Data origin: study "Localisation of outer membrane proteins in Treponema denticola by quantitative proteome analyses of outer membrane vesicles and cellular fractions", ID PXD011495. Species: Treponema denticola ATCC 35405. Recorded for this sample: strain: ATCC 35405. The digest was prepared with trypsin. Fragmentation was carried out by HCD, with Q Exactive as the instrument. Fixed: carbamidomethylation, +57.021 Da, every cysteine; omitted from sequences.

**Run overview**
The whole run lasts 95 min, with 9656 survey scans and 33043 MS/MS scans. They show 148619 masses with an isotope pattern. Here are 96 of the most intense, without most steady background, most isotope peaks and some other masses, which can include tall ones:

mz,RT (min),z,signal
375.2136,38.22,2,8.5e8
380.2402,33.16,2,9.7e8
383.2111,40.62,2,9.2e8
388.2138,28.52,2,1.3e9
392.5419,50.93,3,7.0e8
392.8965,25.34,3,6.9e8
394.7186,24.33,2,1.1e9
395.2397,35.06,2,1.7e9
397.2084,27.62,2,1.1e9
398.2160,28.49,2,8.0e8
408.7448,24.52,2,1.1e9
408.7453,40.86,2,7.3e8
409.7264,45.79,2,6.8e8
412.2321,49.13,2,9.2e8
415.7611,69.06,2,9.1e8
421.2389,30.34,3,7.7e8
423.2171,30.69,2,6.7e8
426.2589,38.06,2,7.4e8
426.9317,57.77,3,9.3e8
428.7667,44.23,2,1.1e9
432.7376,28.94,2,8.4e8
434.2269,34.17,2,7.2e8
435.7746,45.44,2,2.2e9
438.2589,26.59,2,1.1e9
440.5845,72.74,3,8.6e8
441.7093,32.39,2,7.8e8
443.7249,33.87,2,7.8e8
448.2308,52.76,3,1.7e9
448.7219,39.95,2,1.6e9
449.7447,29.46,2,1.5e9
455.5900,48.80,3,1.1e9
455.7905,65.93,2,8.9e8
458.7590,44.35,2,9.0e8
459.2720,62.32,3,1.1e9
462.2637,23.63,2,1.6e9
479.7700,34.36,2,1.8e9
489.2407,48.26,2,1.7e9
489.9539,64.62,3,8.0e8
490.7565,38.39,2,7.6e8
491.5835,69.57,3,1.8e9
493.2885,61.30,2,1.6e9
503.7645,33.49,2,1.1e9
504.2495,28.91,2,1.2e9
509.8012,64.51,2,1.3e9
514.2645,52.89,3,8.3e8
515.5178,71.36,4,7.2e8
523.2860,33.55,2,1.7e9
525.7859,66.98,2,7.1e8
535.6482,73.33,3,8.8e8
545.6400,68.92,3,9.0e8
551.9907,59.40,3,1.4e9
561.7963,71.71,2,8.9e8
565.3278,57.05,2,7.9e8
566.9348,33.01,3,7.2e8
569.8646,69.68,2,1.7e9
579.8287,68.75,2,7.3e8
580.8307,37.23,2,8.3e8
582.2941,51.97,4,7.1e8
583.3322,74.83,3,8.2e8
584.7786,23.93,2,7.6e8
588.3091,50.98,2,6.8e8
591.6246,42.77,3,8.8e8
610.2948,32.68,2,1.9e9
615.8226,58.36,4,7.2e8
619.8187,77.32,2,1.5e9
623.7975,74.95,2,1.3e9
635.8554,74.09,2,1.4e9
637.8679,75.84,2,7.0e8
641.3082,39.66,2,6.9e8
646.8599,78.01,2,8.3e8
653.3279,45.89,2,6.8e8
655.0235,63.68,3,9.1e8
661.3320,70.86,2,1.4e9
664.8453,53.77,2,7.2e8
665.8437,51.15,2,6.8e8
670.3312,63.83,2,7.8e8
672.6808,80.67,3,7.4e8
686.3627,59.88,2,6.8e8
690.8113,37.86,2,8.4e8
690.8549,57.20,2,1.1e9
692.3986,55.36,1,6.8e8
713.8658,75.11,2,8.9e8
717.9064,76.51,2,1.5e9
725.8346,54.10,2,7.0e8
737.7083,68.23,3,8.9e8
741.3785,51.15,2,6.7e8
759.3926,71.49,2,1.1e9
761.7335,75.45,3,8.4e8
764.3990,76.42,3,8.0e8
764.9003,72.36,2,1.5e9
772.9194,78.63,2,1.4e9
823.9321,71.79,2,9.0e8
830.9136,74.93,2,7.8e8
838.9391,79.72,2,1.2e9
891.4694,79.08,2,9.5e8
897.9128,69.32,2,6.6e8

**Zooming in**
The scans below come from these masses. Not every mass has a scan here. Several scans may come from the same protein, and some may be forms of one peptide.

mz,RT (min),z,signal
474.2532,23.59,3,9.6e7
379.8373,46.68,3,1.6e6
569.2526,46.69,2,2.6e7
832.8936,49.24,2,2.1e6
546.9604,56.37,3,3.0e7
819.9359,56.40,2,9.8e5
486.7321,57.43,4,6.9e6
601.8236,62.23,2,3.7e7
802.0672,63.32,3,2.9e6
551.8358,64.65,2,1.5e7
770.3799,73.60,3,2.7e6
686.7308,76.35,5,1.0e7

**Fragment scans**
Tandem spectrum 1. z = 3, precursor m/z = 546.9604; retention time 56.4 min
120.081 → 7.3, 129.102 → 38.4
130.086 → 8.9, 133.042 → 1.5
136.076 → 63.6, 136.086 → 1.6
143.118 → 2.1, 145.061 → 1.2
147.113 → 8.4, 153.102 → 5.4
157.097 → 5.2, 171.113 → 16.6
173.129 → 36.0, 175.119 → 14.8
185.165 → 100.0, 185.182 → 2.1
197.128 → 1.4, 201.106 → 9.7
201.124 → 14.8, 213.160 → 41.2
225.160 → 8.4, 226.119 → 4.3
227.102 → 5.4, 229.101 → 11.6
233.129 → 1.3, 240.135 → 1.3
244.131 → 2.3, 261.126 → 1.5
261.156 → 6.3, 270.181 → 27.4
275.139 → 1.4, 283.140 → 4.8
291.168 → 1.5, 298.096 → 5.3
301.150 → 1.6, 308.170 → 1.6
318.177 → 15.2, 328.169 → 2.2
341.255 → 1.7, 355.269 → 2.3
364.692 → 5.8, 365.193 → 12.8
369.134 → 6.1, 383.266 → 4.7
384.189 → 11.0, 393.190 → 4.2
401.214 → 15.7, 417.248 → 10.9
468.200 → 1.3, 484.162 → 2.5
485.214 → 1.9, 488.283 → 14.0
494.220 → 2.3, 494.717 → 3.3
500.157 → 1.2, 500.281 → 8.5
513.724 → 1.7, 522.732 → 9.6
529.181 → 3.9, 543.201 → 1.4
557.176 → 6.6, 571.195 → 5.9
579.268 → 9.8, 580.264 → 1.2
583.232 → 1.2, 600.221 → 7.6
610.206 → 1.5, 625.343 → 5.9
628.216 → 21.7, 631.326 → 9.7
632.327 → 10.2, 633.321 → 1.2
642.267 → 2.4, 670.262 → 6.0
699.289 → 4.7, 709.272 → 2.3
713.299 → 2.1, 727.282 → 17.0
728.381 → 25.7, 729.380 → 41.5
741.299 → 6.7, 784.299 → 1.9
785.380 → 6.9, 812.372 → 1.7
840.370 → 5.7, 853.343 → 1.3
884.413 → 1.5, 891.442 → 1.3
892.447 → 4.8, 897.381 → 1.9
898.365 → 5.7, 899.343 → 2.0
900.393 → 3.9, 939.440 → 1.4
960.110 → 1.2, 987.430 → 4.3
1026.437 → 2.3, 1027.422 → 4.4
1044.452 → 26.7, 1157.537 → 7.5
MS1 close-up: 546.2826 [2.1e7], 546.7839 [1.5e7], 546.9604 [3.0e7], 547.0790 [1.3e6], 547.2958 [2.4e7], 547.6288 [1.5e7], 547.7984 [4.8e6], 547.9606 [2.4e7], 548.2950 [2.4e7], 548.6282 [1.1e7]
What each peak is:
mz,ion
147.113,y1
261.156,y2
318.177,y3
417.248,y4
488.283,y5
625.343,y6
785.380,y7
393.190,y7++
900.393,y8
987.430,y9
494.220,y9++
1044.452,y10
522.732,y10++
1157.537,y11
579.268,y11++
213.160,b2
383.266,b4
129.102,y1-H2O
130.086,y1-NH3
244.131,y2-NH3
301.150,y3-NH3
485.214,y9-H2O++
1026.437,y10-H2O
1027.422,y10-NH3
513.724,y10-H2O++
185.165,a2
355.269,a4
270.181,internal-VLG
308.170,internal-HAV
365.193,internal-HAVG
369.134,internal-CHA
468.200,internal-CHAV
484.162,internal-DCHA
500.157,internal-SDCH
133.042,immonium C(cam)
Rank 1: LVLGVIGSDCHAVGNK, 99%
Source protein: Glutamate mutase sigma subunit (glmS, P61191)
Likely interfering peptide: SLYPMVPER, charge 2, m/z 546.28; its peaks: y1 175.119, b2 201.124, y3 401.214, y4 500.281, y5 631.326, y6 728.381, y7 891.442

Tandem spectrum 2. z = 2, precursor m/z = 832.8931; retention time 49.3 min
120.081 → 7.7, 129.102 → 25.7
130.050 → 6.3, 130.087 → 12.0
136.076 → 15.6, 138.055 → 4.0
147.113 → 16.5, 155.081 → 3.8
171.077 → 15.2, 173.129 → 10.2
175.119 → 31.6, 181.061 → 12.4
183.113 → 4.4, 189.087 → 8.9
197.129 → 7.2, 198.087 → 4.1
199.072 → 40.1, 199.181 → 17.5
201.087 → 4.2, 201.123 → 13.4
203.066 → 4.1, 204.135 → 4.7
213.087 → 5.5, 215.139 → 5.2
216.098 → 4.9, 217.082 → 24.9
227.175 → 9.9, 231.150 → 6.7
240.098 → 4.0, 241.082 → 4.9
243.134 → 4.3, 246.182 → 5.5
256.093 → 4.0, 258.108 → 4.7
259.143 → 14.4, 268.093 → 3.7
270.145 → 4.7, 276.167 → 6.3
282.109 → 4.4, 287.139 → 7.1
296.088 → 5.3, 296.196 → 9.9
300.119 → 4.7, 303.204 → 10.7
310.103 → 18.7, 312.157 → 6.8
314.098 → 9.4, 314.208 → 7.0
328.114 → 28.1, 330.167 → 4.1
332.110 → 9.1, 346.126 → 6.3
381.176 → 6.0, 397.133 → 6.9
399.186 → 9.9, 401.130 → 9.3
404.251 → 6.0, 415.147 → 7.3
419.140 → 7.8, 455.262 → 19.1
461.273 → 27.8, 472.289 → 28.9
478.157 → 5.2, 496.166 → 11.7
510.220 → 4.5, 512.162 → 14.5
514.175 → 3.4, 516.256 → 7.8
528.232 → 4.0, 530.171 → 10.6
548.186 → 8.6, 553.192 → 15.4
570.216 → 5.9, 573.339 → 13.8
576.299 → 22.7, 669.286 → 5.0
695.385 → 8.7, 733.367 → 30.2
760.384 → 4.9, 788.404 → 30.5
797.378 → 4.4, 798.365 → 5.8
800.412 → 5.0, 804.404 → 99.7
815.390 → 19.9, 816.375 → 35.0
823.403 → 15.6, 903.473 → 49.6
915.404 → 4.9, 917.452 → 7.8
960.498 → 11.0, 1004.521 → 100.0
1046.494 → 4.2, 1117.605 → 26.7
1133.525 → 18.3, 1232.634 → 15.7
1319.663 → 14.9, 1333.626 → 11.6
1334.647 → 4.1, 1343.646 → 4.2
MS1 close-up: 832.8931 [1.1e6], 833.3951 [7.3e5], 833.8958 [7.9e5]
What each peak is:
mz,ion
175.119,y1
276.167,y2
472.289,y4
573.339,y5
733.367,y6
804.404,y7
903.473,y8
1004.521,y9
1117.605,y10
1232.634,y11
1319.663,y12
217.082,b2
346.126,b3
548.186,b5
259.143,y2-NH3
455.262,y4-NH3
199.072,b2-H2O
328.114,b3-H2O
415.147,b4-H2O
530.171,b5-H2O
189.087,a2
173.129,internal-TV-CO
183.113,internal-TV-H2O
197.129,internal-PV
201.123,internal-TV
203.066,internal-SD
215.139,internal-IT
296.196,internal-ITV-H2O
312.157,internal-DIT-H2O
314.098,internal-ESD-H2O
314.208,internal-ITV
330.167,internal-DIT
332.110,internal-ESD
419.140,internal-SESD
Rank 1: ESESDITVACTPVTR, 99%
Source protein: Glucose-1-phosphate adenylyltransferase (glgC, Q73L30)

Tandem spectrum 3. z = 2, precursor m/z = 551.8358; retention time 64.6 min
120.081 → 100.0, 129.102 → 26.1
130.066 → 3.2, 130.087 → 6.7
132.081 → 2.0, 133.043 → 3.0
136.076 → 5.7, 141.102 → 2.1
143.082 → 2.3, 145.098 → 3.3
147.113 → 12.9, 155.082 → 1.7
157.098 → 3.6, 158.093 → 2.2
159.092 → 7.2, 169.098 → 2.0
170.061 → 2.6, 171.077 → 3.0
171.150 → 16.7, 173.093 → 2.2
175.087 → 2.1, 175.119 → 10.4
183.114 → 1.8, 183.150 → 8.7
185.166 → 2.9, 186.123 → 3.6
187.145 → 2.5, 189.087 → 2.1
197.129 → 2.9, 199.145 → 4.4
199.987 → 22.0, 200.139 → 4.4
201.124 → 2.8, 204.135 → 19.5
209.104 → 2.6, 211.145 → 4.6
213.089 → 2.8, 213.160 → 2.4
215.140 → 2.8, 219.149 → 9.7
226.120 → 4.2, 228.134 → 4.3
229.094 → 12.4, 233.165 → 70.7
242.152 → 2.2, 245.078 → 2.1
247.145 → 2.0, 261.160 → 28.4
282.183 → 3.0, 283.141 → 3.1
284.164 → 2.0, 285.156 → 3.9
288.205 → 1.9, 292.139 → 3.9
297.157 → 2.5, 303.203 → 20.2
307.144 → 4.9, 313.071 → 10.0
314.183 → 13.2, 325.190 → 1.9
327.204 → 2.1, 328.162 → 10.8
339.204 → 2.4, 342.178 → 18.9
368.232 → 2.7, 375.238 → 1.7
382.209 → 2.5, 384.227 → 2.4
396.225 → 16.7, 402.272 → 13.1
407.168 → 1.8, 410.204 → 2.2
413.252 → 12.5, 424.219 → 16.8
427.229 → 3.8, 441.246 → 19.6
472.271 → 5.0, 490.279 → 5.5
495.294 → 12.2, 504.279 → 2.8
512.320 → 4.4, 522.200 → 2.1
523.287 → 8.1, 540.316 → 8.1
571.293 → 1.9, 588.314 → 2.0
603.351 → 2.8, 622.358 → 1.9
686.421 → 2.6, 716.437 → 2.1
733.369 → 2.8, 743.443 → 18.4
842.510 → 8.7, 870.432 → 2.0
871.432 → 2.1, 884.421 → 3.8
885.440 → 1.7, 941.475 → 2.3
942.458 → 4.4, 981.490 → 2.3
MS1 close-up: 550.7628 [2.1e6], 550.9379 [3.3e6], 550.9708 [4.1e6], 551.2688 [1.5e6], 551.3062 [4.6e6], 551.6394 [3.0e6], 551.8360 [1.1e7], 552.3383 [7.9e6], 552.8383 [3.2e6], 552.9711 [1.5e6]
What each peak is:
mz,ion
147.113,y1
204.135,y2
303.203,y3
402.272,y4
686.421,y7
743.443,y8
842.510,y9
495.294,y10++
261.160,b2
588.314,b6
129.102,y1-H2O
130.087,y1-NH3
186.123,y2-H2O
571.293,b6-NH3
233.165,a2
157.098,internal-VG
171.150,internal-VV-CO
185.166,internal-IV-CO
199.145,internal-VV
200.139,internal-NI-CO
213.160,internal-IV
219.149,internal-FV-CO
228.134,internal-NI
229.094,internal-GGN
247.145,internal-FV
285.156,internal-GNI
327.204,internal-NIV
328.162,internal-VGGN
342.178,internal-GGNI
384.227,internal-GNIV
120.081,immonium F
Rank 1: LFVGGNIVVGK, 99%
Source protein: Glutamate mutase sigma subunit (glmS, P61191)

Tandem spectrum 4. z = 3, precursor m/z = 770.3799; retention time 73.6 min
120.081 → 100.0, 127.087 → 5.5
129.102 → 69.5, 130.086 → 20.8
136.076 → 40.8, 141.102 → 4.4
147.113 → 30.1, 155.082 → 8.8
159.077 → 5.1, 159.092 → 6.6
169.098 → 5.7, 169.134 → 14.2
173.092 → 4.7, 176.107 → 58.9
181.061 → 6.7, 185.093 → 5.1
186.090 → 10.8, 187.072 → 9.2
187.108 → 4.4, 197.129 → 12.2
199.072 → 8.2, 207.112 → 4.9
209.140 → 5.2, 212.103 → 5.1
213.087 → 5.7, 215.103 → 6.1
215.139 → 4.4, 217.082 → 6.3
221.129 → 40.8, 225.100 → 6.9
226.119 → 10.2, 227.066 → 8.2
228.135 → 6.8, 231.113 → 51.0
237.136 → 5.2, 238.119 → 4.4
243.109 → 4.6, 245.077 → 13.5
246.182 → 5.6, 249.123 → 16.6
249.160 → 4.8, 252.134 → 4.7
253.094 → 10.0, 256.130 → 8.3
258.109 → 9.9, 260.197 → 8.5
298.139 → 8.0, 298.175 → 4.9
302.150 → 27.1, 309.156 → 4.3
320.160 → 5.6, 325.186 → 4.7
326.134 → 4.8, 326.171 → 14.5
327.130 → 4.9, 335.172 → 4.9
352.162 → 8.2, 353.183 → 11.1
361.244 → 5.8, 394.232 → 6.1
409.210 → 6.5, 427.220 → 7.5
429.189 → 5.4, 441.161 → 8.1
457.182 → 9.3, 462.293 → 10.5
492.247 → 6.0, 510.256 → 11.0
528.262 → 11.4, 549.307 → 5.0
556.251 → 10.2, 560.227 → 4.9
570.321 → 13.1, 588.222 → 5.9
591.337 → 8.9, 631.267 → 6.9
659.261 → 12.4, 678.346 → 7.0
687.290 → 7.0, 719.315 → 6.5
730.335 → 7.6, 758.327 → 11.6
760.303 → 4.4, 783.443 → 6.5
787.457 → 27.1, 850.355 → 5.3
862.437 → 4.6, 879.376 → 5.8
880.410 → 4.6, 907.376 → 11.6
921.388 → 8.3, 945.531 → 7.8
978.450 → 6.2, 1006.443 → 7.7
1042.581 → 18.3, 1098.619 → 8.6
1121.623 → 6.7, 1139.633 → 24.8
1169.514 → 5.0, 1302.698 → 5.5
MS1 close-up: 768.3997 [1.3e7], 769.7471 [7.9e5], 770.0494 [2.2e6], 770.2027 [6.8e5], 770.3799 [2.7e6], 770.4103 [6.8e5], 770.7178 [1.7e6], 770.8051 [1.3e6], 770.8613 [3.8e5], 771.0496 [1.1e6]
What each peak is:
mz,ion
147.113,y1
260.197,y2
361.244,y3
462.293,y4
591.337,y5
787.457,y7
394.232,y7++
945.531,y9
1042.581,y10
1139.633,y11
570.321,y11++
1302.698,y12
249.123,b2
320.160,b3
907.376,b8
1006.443,b9
1169.514,b10
129.102,y1-H2O
130.086,y1-NH3
1121.623,y11-H2O
231.113,b2-H2O
302.150,b3-H2O
221.129,a2
978.450,a9
127.087,internal-PG-CO
155.082,internal-PG
159.077,internal-GT
169.134,internal-PV-CO
173.092,internal-TA
197.129,internal-PV
209.140,internal-HV-CO
215.139,internal-TI
225.100,internal-DH-CO
237.136,internal-HV
238.119,internal-PGT-H2O
252.134,internal-PPG
253.094,internal-DH
256.130,internal-PGT
298.175,internal-TPV
326.171,internal-PVE
352.162,internal-DHV
353.183,internal-PPGT
427.220,internal-TPVE
457.182,internal-GFDH
549.307,internal-PPGTPV
120.081,immonium F
136.076,immonium Y
Rank 1: FTAMGFDHVYPPGTPVETTIK isolated at M+1, 90%
Source protein: Glutamate mutase sigma subunit (glmS, P61191)

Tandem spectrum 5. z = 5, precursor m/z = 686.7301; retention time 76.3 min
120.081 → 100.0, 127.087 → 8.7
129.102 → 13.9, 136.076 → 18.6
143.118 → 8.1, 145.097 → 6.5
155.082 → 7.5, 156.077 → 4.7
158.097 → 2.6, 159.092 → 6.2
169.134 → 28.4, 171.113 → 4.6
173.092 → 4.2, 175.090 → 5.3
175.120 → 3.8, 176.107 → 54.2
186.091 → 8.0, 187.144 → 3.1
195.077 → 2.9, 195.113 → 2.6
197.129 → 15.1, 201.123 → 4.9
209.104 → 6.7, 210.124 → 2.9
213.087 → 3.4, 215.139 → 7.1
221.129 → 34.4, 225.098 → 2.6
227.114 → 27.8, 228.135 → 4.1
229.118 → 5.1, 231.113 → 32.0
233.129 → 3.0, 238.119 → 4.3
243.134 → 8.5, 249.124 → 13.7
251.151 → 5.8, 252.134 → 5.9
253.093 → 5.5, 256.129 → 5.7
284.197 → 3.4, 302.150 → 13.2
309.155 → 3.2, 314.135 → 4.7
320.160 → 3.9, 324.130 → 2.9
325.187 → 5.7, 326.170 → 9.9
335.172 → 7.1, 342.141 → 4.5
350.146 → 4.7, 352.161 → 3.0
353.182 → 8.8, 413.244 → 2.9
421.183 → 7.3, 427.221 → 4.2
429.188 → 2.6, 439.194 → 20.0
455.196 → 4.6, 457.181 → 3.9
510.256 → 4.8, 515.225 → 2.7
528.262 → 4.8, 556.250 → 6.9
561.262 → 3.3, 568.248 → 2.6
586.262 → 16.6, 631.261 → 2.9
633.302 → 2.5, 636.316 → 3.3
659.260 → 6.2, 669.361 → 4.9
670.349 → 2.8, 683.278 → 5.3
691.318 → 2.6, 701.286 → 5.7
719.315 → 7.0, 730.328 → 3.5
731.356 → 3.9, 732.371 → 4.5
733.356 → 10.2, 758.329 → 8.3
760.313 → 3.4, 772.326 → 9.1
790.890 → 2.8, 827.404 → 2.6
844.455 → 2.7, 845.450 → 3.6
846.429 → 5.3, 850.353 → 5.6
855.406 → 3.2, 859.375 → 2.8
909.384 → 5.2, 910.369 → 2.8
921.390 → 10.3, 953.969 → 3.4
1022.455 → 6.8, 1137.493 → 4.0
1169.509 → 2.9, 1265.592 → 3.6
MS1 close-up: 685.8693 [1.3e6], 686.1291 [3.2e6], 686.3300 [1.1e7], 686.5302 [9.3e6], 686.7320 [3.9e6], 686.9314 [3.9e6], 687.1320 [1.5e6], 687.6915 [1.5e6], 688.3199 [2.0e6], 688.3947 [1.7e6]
What each peak is:
mz,ion
227.114,y2
342.141,y3
439.194,y4
586.262,y5
701.286,y6
772.326,y7
909.384,y8
455.196,y8++
1137.493,y10
1265.592,y11
633.302,y11++
790.890,y14++
855.406,y15++
249.124,b2
320.160,b3
1169.509,b10
209.104,y2-H2O
324.130,y3-H2O
421.183,y4-H2O
568.248,y5-H2O
683.278,y6-H2O
731.356,y13-H2O++
231.113,b2-H2O
302.150,b3-H2O
221.129,a2
127.087,internal-PG-CO
145.097,internal-TA-CO
155.082,internal-PG
169.134,internal-PV-CO
173.092,internal-TA
187.144,internal-TI-CO
195.113,internal-PP
197.129,internal-PV
201.123,internal-VE-CO
213.087,internal-PD
215.139,internal-TI
225.098,internal-DH-CO
229.118,internal-VE
238.119,internal-PGT-H2O
251.151,internal-LH
252.134,internal-PPG
253.093,internal-DH
256.129,internal-PGT
326.170,internal-PVE
350.146,internal-PDH
352.161,internal-DHV
353.182,internal-PPGT
427.221,internal-TPVE
457.181,internal-GFDH
515.225,internal-DHVY
528.262,internal-PVETT
120.081,immonium F
136.076,immonium Y
Rank 1: FTAMGFDHVYPPGTPVETTIKDLHADFPDHA isolated at M+3, 99%
Source protein: Glutamate mutase sigma subunit (glmS, P61191)

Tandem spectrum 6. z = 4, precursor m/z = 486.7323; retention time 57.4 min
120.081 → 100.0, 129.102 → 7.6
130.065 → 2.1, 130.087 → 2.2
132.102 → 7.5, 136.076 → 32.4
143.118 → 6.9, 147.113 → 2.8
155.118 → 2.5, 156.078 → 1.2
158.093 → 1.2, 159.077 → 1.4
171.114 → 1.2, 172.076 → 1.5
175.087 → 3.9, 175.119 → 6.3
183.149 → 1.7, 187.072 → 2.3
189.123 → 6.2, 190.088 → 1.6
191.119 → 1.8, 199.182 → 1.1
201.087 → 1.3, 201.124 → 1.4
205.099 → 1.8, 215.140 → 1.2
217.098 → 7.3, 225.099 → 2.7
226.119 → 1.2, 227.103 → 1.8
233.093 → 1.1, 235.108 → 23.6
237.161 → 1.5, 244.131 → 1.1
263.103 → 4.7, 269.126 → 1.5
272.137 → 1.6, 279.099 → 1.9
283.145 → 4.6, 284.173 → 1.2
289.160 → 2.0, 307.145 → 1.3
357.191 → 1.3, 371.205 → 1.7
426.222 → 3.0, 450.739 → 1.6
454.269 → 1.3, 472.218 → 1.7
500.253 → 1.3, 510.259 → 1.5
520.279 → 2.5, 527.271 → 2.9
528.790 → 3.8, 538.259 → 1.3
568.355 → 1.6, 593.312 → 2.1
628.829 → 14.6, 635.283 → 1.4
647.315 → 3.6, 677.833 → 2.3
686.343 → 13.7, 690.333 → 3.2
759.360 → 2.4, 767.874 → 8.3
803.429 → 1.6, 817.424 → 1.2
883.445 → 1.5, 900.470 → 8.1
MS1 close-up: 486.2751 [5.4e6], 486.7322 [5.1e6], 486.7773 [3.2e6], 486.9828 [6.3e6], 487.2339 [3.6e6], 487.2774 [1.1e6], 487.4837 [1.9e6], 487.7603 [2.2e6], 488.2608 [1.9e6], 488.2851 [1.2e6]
What each peak is:
mz,ion
175.119,y1
289.160,y2
426.222,y3
527.271,y4
690.333,y5
900.470,y7
450.739,y7++
528.790,y8++
593.312,y9++
628.829,y10++
686.343,y11++
767.874,y12++
263.103,b2
158.093,y1-NH3
272.137,y2-NH3
205.099,y3-NH3++
883.445,y7-NH3
520.279,y8-NH3++
677.833,y11-NH3++
759.360,y12-NH3++
235.108,a2
159.077,internal-DA-CO
187.072,internal-DA
201.087,internal-AE
279.099,internal-YD
357.191,internal-AER
472.218,internal-DAER
120.081,immonium F
136.076,immonium Y
Rank 1: FDFYDAERPIYTHNR, 99%
Source protein: Glucose-1-phosphate adenylyltransferase (glgC, Q73L30)

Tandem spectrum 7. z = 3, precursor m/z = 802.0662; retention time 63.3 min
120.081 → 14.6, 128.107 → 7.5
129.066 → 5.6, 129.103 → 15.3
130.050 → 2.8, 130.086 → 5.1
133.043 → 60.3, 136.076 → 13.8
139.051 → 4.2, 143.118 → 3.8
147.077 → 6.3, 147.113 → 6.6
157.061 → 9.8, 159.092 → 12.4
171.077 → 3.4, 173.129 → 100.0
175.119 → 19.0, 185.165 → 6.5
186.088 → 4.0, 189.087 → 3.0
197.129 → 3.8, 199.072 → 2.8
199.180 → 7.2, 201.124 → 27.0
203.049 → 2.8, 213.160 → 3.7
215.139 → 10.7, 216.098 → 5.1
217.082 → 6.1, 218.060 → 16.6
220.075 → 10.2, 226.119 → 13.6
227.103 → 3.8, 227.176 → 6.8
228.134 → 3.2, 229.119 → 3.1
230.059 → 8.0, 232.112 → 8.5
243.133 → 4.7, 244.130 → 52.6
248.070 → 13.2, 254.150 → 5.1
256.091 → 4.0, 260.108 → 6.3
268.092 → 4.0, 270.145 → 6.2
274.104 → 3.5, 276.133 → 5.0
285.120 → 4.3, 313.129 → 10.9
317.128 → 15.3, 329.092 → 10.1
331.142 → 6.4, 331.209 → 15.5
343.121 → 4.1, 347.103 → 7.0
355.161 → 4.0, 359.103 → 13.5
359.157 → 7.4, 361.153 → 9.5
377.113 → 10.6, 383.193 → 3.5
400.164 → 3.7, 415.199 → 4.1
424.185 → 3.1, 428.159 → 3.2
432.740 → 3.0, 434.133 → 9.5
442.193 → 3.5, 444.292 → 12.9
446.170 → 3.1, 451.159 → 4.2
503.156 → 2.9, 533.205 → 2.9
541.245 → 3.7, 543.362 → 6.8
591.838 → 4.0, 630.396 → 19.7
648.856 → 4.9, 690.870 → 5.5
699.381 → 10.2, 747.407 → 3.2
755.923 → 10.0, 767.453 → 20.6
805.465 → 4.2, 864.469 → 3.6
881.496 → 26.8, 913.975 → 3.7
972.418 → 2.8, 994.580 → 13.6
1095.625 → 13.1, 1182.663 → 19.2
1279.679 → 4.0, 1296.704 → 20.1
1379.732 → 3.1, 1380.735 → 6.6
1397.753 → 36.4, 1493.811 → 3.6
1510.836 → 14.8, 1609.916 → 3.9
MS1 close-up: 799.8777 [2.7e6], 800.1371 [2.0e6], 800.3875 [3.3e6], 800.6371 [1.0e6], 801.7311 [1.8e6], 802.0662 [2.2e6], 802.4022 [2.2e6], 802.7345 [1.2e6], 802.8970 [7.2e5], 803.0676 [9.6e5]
What each peak is:
mz,ion
175.119,y1
331.209,y3
444.292,y4
543.362,y5
630.396,y6
767.453,y7
881.496,y8
994.580,y9
1095.625,y10
1182.663,y11
591.838,y11++
1296.704,y12
648.856,y12++
1397.753,y13
699.381,y13++
1510.836,y14
755.923,y14++
1609.916,y15
805.465,y15++
913.975,y17++
201.124,b2
361.153,b3
864.469,y8-NH3
432.740,y8-NH3++
1279.679,y12-NH3
1379.732,y13-H2O
1380.735,y13-NH3
690.870,y13-NH3++
1493.811,y14-NH3
747.407,y14-NH3++
173.129,a2
171.077,internal-ST-H2O
185.165,internal-VI-CO
189.087,internal-ST
197.129,internal-IT-H2O
199.072,internal-SE-H2O
213.160,internal-VI
215.139,internal-IT
216.098,internal-TN
217.082,internal-SE
218.060,internal-GC
220.075,internal-CS-CO
228.134,internal-IN
230.059,internal-CS-H2O
232.112,internal-CV-CO
248.070,internal-CS
256.091,internal-SEG-H2O
260.108,internal-CV
274.104,internal-SEG
317.128,internal-GCV
329.092,internal-EGC-H2O
347.103,internal-EGC
359.103,internal-CSE-H2O
377.113,internal-CSE
434.133,internal-CSEG
446.170,internal-EGCV
133.043,immonium C(cam)
Rank 1: SICSEGCVITNSTINHSVIGVR isolated at M+1, 99%
Source protein: Glucose-1-phosphate adenylyltransferase (glgC, Q73L30)

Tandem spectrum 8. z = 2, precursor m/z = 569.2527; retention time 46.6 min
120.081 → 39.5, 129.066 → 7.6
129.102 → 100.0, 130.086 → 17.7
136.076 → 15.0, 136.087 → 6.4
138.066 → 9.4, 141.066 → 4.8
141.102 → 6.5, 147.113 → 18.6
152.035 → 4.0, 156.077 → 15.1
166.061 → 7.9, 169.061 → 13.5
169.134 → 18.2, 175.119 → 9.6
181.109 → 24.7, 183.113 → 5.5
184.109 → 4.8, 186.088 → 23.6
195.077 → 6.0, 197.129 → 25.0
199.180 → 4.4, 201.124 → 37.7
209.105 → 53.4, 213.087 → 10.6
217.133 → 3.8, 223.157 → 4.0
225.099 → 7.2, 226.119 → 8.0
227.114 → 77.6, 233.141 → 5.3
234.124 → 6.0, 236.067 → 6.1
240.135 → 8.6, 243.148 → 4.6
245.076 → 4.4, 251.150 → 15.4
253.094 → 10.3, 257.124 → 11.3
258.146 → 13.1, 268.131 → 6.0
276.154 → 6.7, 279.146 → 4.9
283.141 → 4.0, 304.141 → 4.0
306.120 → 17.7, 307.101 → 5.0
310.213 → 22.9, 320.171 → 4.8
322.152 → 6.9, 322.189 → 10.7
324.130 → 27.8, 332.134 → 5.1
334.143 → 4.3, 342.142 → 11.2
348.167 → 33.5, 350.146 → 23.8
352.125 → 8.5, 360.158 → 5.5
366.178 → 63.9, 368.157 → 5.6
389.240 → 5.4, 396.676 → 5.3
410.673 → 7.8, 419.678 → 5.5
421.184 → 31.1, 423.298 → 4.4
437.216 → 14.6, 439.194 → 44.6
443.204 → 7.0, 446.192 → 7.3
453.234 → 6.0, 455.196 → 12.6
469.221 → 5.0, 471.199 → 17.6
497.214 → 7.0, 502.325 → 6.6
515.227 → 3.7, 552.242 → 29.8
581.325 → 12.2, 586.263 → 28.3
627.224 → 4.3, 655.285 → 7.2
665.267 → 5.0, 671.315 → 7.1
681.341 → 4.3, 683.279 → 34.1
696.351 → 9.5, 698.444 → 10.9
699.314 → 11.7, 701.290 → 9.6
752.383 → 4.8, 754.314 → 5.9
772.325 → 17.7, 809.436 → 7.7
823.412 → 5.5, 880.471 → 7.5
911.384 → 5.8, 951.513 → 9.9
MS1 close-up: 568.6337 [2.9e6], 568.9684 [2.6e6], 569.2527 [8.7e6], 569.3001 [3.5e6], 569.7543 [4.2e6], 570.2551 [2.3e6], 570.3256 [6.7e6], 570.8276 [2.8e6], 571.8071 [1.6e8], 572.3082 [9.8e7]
What each peak is:
mz,ion
227.114,y2
342.142,y3
439.194,y4
586.263,y5
701.290,y6
772.325,y7
455.196,y8++
366.178,b3
437.216,b4
552.242,b5
699.314,b6
911.384,b8
209.105,y2-H2O
324.130,y3-H2O
421.184,y4-H2O
683.279,y6-H2O
754.314,y7-H2O
446.192,y8-H2O++
348.167,b3-H2O
201.124,a2
671.315,a6
322.189,internal-LHA
334.143,internal-ADF
350.146,internal-PDH
360.158,internal-DFP
471.199,internal-HADF
497.214,internal-FPDH
120.081,immonium F
Rank 1: DLHADFPDHA, 99%
Source protein: Glutamate mutase sigma subunit (glmS, P61191)
Likely interfering peptide: GQAALDMFRK, charge 2, m/z 568.80; its peaks: y1 147.113, b2 186.088, b3 257.124, y4 581.325, y5 696.351, y6 809.436, y7 880.471, y8 951.513

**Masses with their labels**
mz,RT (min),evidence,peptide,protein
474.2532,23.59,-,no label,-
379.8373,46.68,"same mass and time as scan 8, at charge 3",DLHADFPDHA,glmS
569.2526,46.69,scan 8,DLHADFPDHA,glmS
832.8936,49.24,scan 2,ESESDITVACTPVTR,glgC
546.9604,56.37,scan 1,LVLGVIGSDCHAVGNK,glmS
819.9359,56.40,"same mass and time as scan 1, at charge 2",LVLGVIGSDCHAVGNK,glmS
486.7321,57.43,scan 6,FDFYDAERPIYTHNR,glgC
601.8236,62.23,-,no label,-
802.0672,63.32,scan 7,SICSEGCVITNSTINHSVIGVR isolated at M+1,glgC
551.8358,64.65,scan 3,LFVGGNIVVGK,glmS
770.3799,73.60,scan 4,FTAMGFDHVYPPGTPVETTIK isolated at M+1,glmS
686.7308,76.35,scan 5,FTAMGFDHVYPPGTPVETTIKDLHADFPDHA isolated at M+3,glmS

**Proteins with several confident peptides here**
- Scans 1, 3, 4, 5 and 8: 5 peptides of Glutamate mutase sigma subunit (glmS, P61191). These scans cover residues 7-22, 89-99 and 109-139 of its 139 residues.
- Scans 2, 6 and 7: 3 peptides of Glucose-1-phosphate adenylyltransferase (glgC, Q73L30). These scans cover residues 141-155, 277-291 and 306-327 of its 424 residues.